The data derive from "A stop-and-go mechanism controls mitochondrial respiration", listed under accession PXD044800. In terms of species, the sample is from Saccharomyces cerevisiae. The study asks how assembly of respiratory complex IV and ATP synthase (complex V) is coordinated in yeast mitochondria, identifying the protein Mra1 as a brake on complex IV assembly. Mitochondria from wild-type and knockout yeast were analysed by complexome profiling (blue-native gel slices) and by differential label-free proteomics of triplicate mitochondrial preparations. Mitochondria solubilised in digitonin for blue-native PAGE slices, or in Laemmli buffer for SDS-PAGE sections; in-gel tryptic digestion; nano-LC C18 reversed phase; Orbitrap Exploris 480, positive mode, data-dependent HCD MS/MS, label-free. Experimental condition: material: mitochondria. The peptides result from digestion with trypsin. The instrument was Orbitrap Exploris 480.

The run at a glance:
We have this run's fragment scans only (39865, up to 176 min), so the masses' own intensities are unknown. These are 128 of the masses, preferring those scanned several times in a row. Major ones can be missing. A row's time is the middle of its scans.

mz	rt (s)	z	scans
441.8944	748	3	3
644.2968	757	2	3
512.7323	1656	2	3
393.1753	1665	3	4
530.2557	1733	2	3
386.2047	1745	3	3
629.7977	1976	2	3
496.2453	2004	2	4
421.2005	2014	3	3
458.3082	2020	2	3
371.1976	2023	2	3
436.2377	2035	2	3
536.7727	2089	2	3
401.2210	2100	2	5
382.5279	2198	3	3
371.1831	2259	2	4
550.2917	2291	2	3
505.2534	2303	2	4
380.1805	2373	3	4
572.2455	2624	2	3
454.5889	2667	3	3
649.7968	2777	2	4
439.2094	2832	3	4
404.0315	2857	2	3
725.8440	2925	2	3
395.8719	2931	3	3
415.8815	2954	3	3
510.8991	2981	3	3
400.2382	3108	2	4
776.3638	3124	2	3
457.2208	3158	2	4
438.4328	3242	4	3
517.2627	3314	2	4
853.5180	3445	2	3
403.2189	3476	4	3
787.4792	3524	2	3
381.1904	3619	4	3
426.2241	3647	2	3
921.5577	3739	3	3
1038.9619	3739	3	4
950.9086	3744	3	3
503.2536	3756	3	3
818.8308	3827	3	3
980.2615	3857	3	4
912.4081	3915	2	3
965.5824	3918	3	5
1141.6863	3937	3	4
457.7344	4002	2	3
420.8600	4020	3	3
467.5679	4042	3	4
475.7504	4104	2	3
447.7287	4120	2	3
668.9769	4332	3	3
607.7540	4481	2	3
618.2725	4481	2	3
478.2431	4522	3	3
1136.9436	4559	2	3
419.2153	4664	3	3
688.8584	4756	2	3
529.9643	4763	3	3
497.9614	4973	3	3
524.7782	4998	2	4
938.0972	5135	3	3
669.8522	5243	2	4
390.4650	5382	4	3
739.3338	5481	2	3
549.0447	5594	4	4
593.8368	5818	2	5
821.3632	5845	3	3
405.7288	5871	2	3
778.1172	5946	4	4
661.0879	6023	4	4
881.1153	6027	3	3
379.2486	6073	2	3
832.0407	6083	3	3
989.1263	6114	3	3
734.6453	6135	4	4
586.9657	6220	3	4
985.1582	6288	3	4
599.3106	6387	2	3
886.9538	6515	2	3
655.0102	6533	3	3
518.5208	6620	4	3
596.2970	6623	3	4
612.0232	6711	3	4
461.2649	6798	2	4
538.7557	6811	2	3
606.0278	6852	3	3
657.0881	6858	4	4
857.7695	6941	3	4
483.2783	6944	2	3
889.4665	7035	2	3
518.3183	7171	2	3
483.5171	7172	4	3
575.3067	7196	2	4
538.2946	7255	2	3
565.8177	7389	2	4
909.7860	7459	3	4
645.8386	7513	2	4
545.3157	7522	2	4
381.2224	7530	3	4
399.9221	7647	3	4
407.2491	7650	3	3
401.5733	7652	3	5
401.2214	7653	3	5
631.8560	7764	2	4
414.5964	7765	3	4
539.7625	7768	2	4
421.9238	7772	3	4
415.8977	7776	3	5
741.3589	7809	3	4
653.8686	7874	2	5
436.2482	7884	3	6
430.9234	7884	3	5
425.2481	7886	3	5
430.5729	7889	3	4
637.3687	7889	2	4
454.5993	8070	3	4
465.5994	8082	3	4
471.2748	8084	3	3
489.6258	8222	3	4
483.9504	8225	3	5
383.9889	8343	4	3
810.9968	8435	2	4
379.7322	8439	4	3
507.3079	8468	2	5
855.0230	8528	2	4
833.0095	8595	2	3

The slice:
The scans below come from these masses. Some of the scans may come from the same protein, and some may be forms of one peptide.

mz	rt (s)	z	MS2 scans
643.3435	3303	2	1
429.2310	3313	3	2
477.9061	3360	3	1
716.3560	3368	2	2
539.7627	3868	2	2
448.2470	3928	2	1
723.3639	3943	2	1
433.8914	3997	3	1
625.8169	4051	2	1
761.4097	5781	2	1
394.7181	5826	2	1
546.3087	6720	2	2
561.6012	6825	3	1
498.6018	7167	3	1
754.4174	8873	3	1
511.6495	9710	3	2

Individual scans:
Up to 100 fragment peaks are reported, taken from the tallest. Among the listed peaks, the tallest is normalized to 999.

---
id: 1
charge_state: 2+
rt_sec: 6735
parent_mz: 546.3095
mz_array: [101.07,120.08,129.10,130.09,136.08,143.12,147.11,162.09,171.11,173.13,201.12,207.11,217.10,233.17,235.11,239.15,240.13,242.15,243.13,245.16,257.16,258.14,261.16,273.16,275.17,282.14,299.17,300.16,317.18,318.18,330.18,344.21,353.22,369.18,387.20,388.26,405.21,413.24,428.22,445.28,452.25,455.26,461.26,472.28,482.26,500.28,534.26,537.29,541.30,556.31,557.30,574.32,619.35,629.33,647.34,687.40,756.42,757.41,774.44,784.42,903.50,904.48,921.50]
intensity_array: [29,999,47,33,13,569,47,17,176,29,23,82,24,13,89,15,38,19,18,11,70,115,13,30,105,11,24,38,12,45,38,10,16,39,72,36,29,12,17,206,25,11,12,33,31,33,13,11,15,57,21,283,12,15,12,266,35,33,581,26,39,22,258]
ID: GLFSIEGLQK - confident
Peak assignments:
- 101.07: immonium Q
- 120.08: immonium F
- 129.10: y(1)-H2O
- 130.09: y(1)-NH3
- 143.12: a(2)
- 147.11: y(1)
- 171.11: b(2)
- 173.13: int(SI-CO)
- 201.12: int(SI)
- 207.11: int(FS-CO)
- 217.10: int(FS-H2O)
- 233.17: int(LF-CO)
- 235.11: int(FS)
- 242.15: int(LQ)
- 243.13: int(IE)
- 257.16: y(2)-H2O
- 258.14: y(2)-NH3
- 261.16: int(LF)
- 275.17: y(2)
- 282.14: int(IEG-H2O)
- 299.17: int(GLQ)
- 300.16: int(IEG)
- 318.18: b(3)
- 344.21: y(6)^2
- 388.26: y(3)
- 405.21: b(4)
- 413.24: int(IEGL)
- 445.28: y(4)
- 452.25: y(8)-H2O^2
- 461.26: y(8)^2
- 556.31: y(5)-H2O
- 557.30: y(5)-NH3
- 574.32: y(5)
- 619.35: a(6)
- 629.33: b(6)-H2O
- 647.34: b(6)
- 687.40: y(6)
- 756.42: y(7)-H2O
- 757.41: y(7)-NH3
- 774.44: y(7)
- 903.50: y(8)-H2O
- 904.48: y(8)-NH3
- 921.50: y(8)

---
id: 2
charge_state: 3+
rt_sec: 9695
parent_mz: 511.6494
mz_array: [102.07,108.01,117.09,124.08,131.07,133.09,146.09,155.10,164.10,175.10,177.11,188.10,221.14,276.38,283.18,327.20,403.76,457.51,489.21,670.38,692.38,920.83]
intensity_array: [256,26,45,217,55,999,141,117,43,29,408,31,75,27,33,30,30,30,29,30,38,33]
ID: unidentified

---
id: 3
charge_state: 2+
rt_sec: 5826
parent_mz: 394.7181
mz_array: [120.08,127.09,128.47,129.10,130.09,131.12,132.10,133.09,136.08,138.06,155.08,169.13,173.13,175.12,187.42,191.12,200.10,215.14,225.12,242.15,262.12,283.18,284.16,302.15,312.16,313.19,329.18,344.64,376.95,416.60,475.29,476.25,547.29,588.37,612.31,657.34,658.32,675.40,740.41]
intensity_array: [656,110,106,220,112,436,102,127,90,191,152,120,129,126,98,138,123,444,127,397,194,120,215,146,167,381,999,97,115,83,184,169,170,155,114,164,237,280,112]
ID: IQAFNT[-18.0106]L - probable
Peak assignments:
- 120.08: immonium F
- 132.10: y(1)
- 200.10: int(QA)
- 215.14: y(2)
- 225.12: b(2)-NH3
- 242.15: b(2)
- 262.12: int(FN)
- 312.16: y(3)-NH3
- 313.19: b(3)
- 329.18: y(3)
- 476.25: y(4)
- 547.29: y(5)
- 657.34: b(6)
- 658.32: y(6)-NH3

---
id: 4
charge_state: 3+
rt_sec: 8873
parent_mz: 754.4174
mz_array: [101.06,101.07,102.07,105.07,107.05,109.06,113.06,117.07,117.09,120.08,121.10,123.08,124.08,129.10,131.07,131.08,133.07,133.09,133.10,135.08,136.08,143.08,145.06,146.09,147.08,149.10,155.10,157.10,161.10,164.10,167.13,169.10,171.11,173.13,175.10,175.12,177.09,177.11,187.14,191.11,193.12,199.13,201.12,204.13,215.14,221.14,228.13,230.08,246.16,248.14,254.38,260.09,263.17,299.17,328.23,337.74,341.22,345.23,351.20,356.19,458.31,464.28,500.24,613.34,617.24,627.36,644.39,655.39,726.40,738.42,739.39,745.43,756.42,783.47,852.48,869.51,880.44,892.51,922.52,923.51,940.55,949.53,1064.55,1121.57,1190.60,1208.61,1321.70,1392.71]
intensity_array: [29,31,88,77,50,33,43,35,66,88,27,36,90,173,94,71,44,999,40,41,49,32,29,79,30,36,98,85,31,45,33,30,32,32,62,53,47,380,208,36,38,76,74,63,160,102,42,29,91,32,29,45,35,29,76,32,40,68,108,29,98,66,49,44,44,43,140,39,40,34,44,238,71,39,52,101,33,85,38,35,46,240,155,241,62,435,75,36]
ID: TLLINSNLAISGDGFTWLVAR - confident
Peak assignments:
- 120.08: immonium F
- 145.06: int(SG)
- 171.11: int(VA)
- 173.13: int(IS-CO)
- 175.12: y(1)
- 187.14: a(2)
- 201.12: int(IS)
- 215.14: b(2)
- 228.13: int(IN)
- 230.08: int(GDG)
- 246.16: y(2)
- 260.09: int(SGD)
- 299.17: int(NLA)
- 328.23: b(3)
- 345.23: y(3)
- 458.31: y(4)
- 627.36: y(5)-NH3
- 644.39: y(5)
- 738.42: b(7)-H2O
- 739.39: b(7)-NH3
- 745.43: y(6)
- 756.42: b(7)
- 852.48: b(8)-NH3
- 869.51: b(8)
- 892.51: y(7)
- 922.52: b(9)-H2O
- 923.51: b(9)-NH3
- 940.55: b(9)
- 949.53: y(8)
- 1064.55: y(9)
- 1121.57: y(10)
- 1190.60: y(11)-H2O
- 1208.61: y(11)
- 1321.70: y(12)
- 1392.71: y(13)

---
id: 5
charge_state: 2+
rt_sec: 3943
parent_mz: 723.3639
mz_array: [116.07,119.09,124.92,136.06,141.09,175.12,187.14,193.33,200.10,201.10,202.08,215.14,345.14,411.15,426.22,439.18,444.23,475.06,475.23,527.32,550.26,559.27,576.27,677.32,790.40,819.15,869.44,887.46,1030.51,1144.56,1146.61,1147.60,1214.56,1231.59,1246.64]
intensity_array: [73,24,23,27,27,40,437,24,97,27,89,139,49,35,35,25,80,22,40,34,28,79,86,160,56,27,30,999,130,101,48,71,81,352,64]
ID: TISNE[+14.0157]PLTTGNER - probable
Peak assignments:
- 175.12: y(1)
- 187.14: a(2)
- 202.08: int(SN)
- 215.14: b(2)
- 345.14: int(SNE[+14.0157])
- 444.23: y(8)^2
- 475.23: y(4)
- 559.27: b(5)
- 576.27: y(5)
- 677.32: y(6)
- 790.40: y(7)
- 869.44: y(8)-H2O
- 887.46: y(8)
- 1030.51: y(9)
- 1144.56: y(10)
- 1214.56: y(11)-NH3
- 1231.59: y(11)

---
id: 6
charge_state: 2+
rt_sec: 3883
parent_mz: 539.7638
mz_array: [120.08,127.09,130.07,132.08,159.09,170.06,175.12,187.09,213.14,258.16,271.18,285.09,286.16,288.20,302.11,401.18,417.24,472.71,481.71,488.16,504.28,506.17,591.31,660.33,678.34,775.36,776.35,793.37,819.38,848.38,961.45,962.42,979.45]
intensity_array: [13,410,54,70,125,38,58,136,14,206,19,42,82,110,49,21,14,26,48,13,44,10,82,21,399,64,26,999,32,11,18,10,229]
ID: VWDSIEW[+15.9949]K - likely
Peak assignments:
- 159.09: immonium W
- 258.16: a(2)
- 286.16: b(2)
- 302.11: int(WD)
- 401.18: b(3)
- 481.71: y(7)-NH3^2
- 591.31: y(4)
- 660.33: y(5)-H2O
- 678.34: y(5)
- 775.36: y(6)-H2O
- 776.35: y(6)-NH3
- 793.37: y(6)
- 962.42: y(7)-NH3
- 979.45: y(7)

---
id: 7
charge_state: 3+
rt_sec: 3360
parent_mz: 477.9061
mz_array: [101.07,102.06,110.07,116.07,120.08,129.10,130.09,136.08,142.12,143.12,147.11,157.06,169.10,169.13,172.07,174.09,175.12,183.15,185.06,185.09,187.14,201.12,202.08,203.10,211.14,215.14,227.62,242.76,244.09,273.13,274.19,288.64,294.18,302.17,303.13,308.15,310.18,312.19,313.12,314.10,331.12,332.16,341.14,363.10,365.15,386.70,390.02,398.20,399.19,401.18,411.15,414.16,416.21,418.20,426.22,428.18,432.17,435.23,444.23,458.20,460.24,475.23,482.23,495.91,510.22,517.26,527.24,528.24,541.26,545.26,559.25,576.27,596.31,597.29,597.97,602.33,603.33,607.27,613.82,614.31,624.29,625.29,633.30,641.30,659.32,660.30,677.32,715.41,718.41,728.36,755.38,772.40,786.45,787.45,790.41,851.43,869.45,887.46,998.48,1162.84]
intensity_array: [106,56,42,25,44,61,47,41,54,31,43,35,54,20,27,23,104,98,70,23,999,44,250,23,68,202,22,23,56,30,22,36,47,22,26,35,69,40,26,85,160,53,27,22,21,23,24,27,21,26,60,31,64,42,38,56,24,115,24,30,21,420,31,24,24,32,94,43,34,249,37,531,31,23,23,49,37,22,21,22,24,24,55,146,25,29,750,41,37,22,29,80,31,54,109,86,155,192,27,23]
Relative to scan 5, this peptide measures about 14.02 Da lighter. The peaks in common include scan 5's b(2), y(1), y(4), y(5), y(6), y(7), y(8) and y(8)^2. Moved by the same mass: scan 5's b(5) to 545.26.
ID: TISNEPLTTGNER - confident
Peak assignments:
- 102.06: immonium E
- 172.07: int(GN)
- 175.12: y(1)
- 183.15: int(PL-CO)
- 185.09: int(TT-H2O)
- 187.14: a(2)
- 201.12: int(IS)
- 202.08: int(SN)
- 203.10: int(TT)
- 211.14: int(PL)
- 215.14: b(2)
- 244.09: int(NE)
- 288.64: y(5)^2
- 294.18: int(PLT-H2O)
- 302.17: b(3)
- 312.19: int(PLT)
- 313.12: int(SNE-H2O)
- 331.12: int(SNE)
- 341.14: int(NEP)
- 386.70: y(7)-H2O^2
- 398.20: b(4)-H2O
- 399.19: b(4)-NH3
- 401.18: y(3)-NH3
- 416.21: b(4)
- 418.20: y(3)
- 428.18: int(SNEP)
- 435.23: y(8)-H2O^2
- 444.23: y(8)^2
- 458.20: y(4)-NH3
- 475.23: y(4)
- 517.26: a(5)
- 527.24: b(5)-H2O
- 545.26: b(5)
- 559.25: y(5)-NH3
- 576.27: y(5)
- 625.29: b(6)-NH3
- 659.32: y(6)-H2O
- 660.30: y(6)-NH3
- 677.32: y(6)
- 755.38: b(7)
- 772.40: y(7)-H2O
- 790.41: y(7)
- 869.45: y(8)-H2O
- 887.46: y(8)
- 998.48: y(9)-H2O

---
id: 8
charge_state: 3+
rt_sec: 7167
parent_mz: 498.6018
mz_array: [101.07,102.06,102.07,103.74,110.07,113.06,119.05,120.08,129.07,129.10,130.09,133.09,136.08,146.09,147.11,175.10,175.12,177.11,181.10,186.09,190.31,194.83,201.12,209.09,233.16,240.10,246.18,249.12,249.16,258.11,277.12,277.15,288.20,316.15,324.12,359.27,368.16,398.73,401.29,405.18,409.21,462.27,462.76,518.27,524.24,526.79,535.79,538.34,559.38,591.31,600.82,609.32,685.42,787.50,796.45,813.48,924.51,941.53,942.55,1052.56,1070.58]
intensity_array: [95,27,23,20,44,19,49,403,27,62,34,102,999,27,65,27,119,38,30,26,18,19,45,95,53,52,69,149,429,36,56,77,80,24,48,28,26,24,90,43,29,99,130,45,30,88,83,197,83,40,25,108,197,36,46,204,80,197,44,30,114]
ID: YLFEQQFHILR - confident
Peak assignments:
- 101.07: immonium Q
- 102.06: immonium E
- 110.07: immonium H
- 120.08: immonium F
- 136.08: immonium Y
- 175.12: y(1)
- 240.10: int(EQ-H2O)
- 249.12: int(FE-CO)
- 249.16: a(2)
- 258.11: int(EQ)
- 277.12: int(FE)
- 277.15: b(2)
- 288.20: y(2)
- 398.73: y(6)-NH3^2
- 401.29: y(3)
- 405.18: int(FEQ)
- 462.76: y(7)-NH3^2
- 526.79: y(8)-H2O^2
- 535.79: y(8)^2
- 538.34: y(4)
- 600.82: y(9)-NH3^2
- 609.32: y(9)^2
- 685.42: y(5)
- 796.45: y(6)-NH3
- 813.48: y(6)
- 924.51: y(7)-NH3
- 941.53: y(7)
- 1052.56: y(8)-H2O
- 1070.58: y(8)

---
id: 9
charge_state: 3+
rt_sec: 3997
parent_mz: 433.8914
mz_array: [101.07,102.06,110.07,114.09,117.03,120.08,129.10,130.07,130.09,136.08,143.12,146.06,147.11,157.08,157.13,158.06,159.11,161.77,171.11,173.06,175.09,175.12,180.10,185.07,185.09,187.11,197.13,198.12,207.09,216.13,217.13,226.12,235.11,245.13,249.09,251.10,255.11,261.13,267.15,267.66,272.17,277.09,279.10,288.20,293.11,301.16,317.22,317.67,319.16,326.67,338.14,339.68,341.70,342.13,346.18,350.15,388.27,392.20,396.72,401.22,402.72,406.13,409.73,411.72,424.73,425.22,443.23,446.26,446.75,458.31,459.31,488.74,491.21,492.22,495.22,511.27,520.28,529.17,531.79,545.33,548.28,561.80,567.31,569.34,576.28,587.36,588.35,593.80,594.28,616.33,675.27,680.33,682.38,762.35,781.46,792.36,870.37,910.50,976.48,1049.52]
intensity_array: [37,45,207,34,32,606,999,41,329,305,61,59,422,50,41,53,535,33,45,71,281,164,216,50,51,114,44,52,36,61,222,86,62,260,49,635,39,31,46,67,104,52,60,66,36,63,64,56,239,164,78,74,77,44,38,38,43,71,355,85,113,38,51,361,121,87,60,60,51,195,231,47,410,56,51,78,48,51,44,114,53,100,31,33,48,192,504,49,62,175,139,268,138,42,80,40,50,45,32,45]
ID: IM[+15.9949]EEVHVEGIK - confident
Peak assignments:
- 102.06: immonium E
- 110.07: immonium H
- 129.10: y(1)-H2O
- 130.09: y(1)-NH3
- 147.11: y(1)
- 159.11: y(3)^2
- 197.13: b(2)-CH4SO
- 261.13: b(2)
- 317.22: y(3)
- 341.70: y(6)^2
- 446.26: y(4)
- 446.75: y(8)-H2O^2
- 511.27: y(9)-H2O^2
- 520.28: y(9)^2
- 545.33: y(5)
- 561.80: y(10)-CH4SO^2
- 593.80: y(10)^2
- 682.38: y(6)
- 781.46: y(7)
- 910.50: y(8)

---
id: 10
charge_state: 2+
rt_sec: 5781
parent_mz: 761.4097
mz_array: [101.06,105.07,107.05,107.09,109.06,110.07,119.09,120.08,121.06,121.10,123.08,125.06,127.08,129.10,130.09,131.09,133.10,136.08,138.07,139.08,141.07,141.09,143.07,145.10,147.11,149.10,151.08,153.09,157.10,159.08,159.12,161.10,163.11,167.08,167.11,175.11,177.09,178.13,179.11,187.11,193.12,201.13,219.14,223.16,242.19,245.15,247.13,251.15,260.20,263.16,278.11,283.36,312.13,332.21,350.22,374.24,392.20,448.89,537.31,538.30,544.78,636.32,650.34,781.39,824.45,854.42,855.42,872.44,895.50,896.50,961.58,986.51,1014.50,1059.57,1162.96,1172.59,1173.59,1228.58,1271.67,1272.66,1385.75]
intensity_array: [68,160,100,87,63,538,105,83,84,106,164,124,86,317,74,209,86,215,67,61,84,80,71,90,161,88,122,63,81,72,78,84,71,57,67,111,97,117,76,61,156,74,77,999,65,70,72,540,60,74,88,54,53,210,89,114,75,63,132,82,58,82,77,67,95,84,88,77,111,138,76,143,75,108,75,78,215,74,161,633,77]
ID: HIVNYASSLYNLK - confident
Peak assignments:
- 110.07: immonium H
- 129.10: y(1)-H2O
- 130.09: y(1)-NH3
- 136.08: immonium Y
- 147.11: y(1)
- 223.16: a(2)
- 242.19: y(2)-H2O
- 251.15: b(2)
- 260.20: y(2)
- 332.21: b(3)-H2O
- 350.22: b(3)
- 374.24: y(3)
- 537.31: y(4)
- 824.45: y(7)
- 854.42: b(8)-H2O
- 855.42: b(8)-H2O+i
- 872.44: b(8)
- 895.50: y(8)
- 1172.59: y(10)
- 1271.67: y(11)

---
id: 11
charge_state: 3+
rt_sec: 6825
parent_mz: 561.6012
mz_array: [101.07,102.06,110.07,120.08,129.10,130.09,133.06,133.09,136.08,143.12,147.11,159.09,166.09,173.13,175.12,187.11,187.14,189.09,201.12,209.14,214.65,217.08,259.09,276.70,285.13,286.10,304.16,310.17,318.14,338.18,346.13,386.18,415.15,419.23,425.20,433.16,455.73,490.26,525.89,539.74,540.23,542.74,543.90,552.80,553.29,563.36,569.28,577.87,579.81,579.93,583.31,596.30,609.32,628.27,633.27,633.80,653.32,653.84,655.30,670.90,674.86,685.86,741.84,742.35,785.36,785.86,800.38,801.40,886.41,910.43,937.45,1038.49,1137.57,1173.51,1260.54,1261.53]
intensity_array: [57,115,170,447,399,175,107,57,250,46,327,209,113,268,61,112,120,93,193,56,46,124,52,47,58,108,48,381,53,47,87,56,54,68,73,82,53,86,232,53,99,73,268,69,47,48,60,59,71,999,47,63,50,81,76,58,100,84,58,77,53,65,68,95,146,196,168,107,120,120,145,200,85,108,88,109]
ID: ISSEEVTHFIDDYK - confident
Peak assignments:
- 102.06: immonium E
- 110.07: immonium H
- 120.08: immonium F
- 129.10: y(1)-H2O
- 130.09: y(1)-NH3
- 136.08: immonium Y
- 147.11: y(1)
- 173.13: a(2)
- 201.12: b(2)
- 310.17: y(2)
- 346.13: int(SEE)
- 386.18: int(THF)
- 425.20: y(3)
- 433.16: int(SSEE)
- 540.23: y(4)
- 569.28: y(9)^2
- 633.80: y(10)^2
- 653.32: y(5)
- 741.84: y(12)^2
- 785.36: y(13)^2
- 785.86: y(13)^2+i
- 800.38: y(6)
- 937.45: y(7)
- 1038.49: y(8)
- 1137.57: y(9)

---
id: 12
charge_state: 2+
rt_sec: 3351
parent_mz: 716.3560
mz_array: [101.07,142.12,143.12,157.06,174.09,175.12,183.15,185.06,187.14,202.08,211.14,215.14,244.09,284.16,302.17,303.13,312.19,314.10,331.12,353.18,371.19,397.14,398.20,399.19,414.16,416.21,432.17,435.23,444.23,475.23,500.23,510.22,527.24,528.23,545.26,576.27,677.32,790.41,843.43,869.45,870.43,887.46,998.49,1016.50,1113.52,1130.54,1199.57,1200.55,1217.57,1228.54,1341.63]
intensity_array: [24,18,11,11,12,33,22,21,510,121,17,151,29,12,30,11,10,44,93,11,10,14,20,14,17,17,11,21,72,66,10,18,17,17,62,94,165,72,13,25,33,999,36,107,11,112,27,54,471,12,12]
Same neutral mass as scan 7, in a different charge state and at about the same time. The peaks in common include that scan's b(5), y(1), y(4), y(5), y(6), y(7), y(8) and y(8)^2.
ID: TISNEPLTTGNER - confident
Peak assignments:
- 174.09: int(SN-CO)
- 175.12: y(1)
- 183.15: int(PL-CO)
- 187.14: a(2)
- 202.08: int(SN)
- 211.14: int(PL)
- 215.14: b(2)
- 244.09: int(NE)
- 284.16: b(3)-H2O
- 302.17: b(3)
- 312.19: int(PLT)
- 331.12: int(SNE)
- 398.20: b(4)-H2O
- 399.19: b(4)-NH3
- 416.21: b(4)
- 435.23: y(8)-H2O^2
- 444.23: y(8)^2
- 475.23: y(4)
- 527.24: b(5)-H2O
- 528.23: b(5)-NH3
- 545.26: b(5)
- 576.27: y(5)
- 677.32: y(6)
- 790.41: y(7)
- 869.45: y(8)-H2O
- 870.43: y(8)-NH3
- 887.46: y(8)
- 998.49: y(9)-H2O
- 1016.50: y(9)
- 1113.52: y(10)-NH3
- 1130.54: y(10)
- 1199.57: y(11)-H2O
- 1200.55: y(11)-NH3
- 1217.57: y(11)

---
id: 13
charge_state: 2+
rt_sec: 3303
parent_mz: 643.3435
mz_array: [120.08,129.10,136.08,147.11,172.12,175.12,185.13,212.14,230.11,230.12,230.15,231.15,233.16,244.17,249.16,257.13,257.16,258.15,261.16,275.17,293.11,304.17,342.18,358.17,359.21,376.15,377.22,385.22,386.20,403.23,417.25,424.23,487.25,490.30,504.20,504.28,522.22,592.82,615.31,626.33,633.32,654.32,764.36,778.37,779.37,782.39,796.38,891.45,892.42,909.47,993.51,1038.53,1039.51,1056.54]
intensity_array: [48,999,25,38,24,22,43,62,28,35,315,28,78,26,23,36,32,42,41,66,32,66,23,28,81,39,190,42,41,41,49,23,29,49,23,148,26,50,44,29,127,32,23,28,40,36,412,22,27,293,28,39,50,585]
ID: TKFIYETQQK - confident
Peak assignments:
- 120.08: immonium F
- 129.10: y(1)-H2O
- 136.08: immonium Y
- 147.11: y(1)
- 212.14: b(2)-H2O
- 230.11: int(TQ)
- 230.15: b(2)
- 233.16: int(FI-CO)
- 257.13: int(QQ)
- 257.16: y(2)-H2O
- 258.15: y(2)-NH3
- 261.16: int(FI)
- 275.17: y(2)
- 293.11: int(YE)
- 358.17: int(TQQ)
- 359.21: b(3)-H2O
- 377.22: b(3)
- 385.22: y(3)-H2O
- 386.20: y(3)-NH3
- 403.23: y(3)
- 487.25: y(4)-NH3
- 490.30: b(4)
- 504.28: y(4)
- 522.22: int(YETQ)
- 592.82: y(9)^2
- 615.31: y(5)-H2O
- 633.32: y(5)
- 778.37: y(6)-H2O
- 796.38: y(6)
- 891.45: y(7)-H2O
- 909.47: y(7)
- 993.51: b(8)-H2O
- 1038.53: y(8)-H2O
- 1039.51: y(8)-NH3
- 1056.54: y(8)

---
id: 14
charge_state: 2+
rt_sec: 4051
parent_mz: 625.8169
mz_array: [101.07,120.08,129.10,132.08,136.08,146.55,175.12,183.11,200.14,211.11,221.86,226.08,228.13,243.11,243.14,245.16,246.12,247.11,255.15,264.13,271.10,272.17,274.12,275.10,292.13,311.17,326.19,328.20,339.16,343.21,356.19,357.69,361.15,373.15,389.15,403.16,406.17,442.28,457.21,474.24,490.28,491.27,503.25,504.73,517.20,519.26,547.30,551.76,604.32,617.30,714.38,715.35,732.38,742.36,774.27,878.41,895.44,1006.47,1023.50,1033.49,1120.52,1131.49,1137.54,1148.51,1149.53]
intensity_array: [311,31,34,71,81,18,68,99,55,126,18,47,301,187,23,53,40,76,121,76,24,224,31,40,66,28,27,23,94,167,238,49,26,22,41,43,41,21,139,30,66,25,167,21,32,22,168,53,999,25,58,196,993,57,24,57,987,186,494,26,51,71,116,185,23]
ID: LNQYQGGFAPR - confident
Peak assignments:
- 101.07: immonium Q
- 120.08: immonium F
- 136.08: immonium Y
- 175.12: y(1)
- 200.14: a(2)
- 211.11: b(2)-NH3
- 228.13: b(2)
- 243.11: int(NQ)
- 255.15: y(2)-NH3
- 264.13: int(QY-CO)
- 272.17: y(2)
- 292.13: int(QY)
- 326.19: y(3)-NH3
- 328.20: a(3)
- 339.16: b(3)-NH3
- 343.21: y(3)
- 356.19: b(3)
- 406.17: int(NQY)
- 490.28: y(4)
- 519.26: b(4)
- 547.30: y(5)
- 604.32: y(6)
- 617.30: p-NH3^2
- 715.35: y(7)-NH3
- 732.38: y(7)
- 878.41: y(8)-NH3
- 895.44: y(8)
- 1006.47: y(9)-NH3
- 1023.50: y(9)
- 1120.52: y(10)-NH3
- 1137.54: y(10)

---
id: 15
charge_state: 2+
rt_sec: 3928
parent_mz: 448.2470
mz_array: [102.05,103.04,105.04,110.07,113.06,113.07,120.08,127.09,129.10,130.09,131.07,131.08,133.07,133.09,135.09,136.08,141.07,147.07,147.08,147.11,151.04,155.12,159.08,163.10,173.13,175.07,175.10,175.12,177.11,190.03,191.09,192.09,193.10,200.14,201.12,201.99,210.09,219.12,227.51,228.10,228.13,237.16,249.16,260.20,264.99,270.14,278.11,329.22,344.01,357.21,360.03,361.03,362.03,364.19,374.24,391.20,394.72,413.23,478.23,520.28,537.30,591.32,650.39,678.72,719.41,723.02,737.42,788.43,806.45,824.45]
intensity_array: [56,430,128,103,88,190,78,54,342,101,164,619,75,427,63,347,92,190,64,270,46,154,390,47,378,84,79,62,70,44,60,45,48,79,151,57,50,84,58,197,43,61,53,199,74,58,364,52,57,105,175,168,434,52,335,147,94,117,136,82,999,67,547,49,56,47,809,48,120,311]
Against scan 10, this peptide measures about 626.33 Da lighter. Recurring here: scan 10's y(1), y(2), y(3), y(4) and y(7).
ID: ASSLYNLK - confident
Peak assignments:
- 129.10: y(1)-H2O
- 130.09: y(1)-NH3
- 131.08: a(2)
- 136.08: immonium Y
- 141.07: b(2)-H2O
- 147.08: int(SS-CO)
- 147.11: y(1)
- 159.08: b(2)
- 173.13: int(SL-CO)
- 175.07: int(SS)
- 200.14: int(NL-CO)
- 201.12: int(SL)
- 228.10: b(3)-H2O
- 228.13: int(NL)
- 260.20: y(2)
- 278.11: int(YN)
- 357.21: y(3)-NH3
- 364.19: int(SLY)
- 374.24: y(3)
- 391.20: int(LYN)
- 478.23: int(SLYN)
- 520.28: y(4)-NH3
- 537.30: y(4)
- 650.39: y(5)
- 719.41: y(6)-H2O
- 737.42: y(6)
- 806.45: y(7)-H2O
- 824.45: y(7)

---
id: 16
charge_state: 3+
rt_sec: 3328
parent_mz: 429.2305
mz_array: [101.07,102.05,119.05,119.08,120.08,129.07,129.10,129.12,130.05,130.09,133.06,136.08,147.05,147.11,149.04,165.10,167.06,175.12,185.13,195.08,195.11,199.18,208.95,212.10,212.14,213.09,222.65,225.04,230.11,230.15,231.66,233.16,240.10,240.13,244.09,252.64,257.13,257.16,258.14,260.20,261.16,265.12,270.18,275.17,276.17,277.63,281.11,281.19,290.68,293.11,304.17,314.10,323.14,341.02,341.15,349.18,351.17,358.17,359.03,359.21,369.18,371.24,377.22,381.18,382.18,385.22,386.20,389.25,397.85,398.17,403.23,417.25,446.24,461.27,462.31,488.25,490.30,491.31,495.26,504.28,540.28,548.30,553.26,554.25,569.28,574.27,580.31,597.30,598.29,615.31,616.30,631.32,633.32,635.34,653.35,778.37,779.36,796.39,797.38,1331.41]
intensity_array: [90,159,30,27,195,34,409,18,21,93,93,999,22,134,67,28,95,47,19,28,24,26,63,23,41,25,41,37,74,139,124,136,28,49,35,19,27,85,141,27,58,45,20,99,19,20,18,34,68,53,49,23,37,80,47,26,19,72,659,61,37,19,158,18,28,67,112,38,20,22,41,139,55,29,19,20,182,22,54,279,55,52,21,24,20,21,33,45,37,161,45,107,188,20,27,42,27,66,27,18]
Same neutral mass as scan 13, at another charge and at about the same time. Shared peaks include that scan's b(3), b(4), y(1), y(2), y(3), y(4), y(5) and y(6).
ID: TKFIYETQQK - confident
Peak assignments:
- 101.07: immonium Q
- 102.05: immonium E
- 120.08: immonium F
- 129.10: y(1)-H2O
- 130.09: y(1)-NH3
- 136.08: immonium Y
- 147.11: y(1)
- 212.10: int(TQ-H2O)
- 212.14: b(2)-H2O
- 230.11: int(TQ)
- 230.15: b(2)
- 233.16: int(FI-CO)
- 252.64: y(4)^2
- 257.16: y(2)-H2O
- 258.14: y(2)-NH3
- 261.16: int(FI)
- 265.12: int(YE-CO)
- 275.17: y(2)
- 276.17: int(KF)
- 293.11: int(YE)
- 358.17: int(TQQ)
- 359.21: b(3)-H2O
- 377.22: b(3)
- 385.22: y(3)-H2O
- 386.20: y(3)-NH3
- 389.25: int(KFI)
- 403.23: y(3)
- 462.31: a(4)
- 490.30: b(4)
- 504.28: y(4)
- 615.31: y(5)-H2O
- 633.32: y(5)
- 778.37: y(6)-H2O
- 779.36: y(6)-NH3
- 796.39: y(6)

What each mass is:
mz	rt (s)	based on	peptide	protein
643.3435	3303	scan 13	TKFIYETQQK	MRP1
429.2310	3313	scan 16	TKFIYETQQK	MRP1
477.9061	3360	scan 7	TISNEPLTTGNER	MRP1
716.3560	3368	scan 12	TISNEPLTTGNER	MRP1
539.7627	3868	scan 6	VWDSIEW[+15.9949]K (uncertain)	MRP1, if the peptide is right
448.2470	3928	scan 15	ASSLYNLK	MRP1
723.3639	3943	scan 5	TISNE[+14.0157]PLTTGNER	MRP1
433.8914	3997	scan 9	IM[+15.9949]EEVHVEGIK	ECM18
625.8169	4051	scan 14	LNQYQGGFAPR	MDJ2
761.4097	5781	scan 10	HIVNYASSLYNLK	MRP1
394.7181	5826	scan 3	IQAFNT[-18.0106]L	MRP1 (or a close relative)
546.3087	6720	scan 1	GLFSIEGLQK	MRP1
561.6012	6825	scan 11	ISSEEVTHFIDDYK	YBL059W
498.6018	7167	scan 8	YLFEQQFHILR	ECM18
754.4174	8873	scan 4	TLLINSNLAISGDGFTWLVAR	MRP1
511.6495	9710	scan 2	unlabelled	-

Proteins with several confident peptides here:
- Scans 1, 3, 4, 5, 7, 10, 12, 13, 15 and 16: 7 peptides of Small ribosomal subunit protein mS43 (MRP1, P10662). These scans cover residues 30-39, 79-91, 125-137, 154-174, 249-258 and 315-321 of its 321 residues. 1 of the peptides could also come from a close relative. Scan 6 may belong here too.
- Scans 8 and 9: 2 peptides of Protein ECM18 (ECM18, Q04623). These scans cover residues 93-103 and 302-312 of its 453 residues.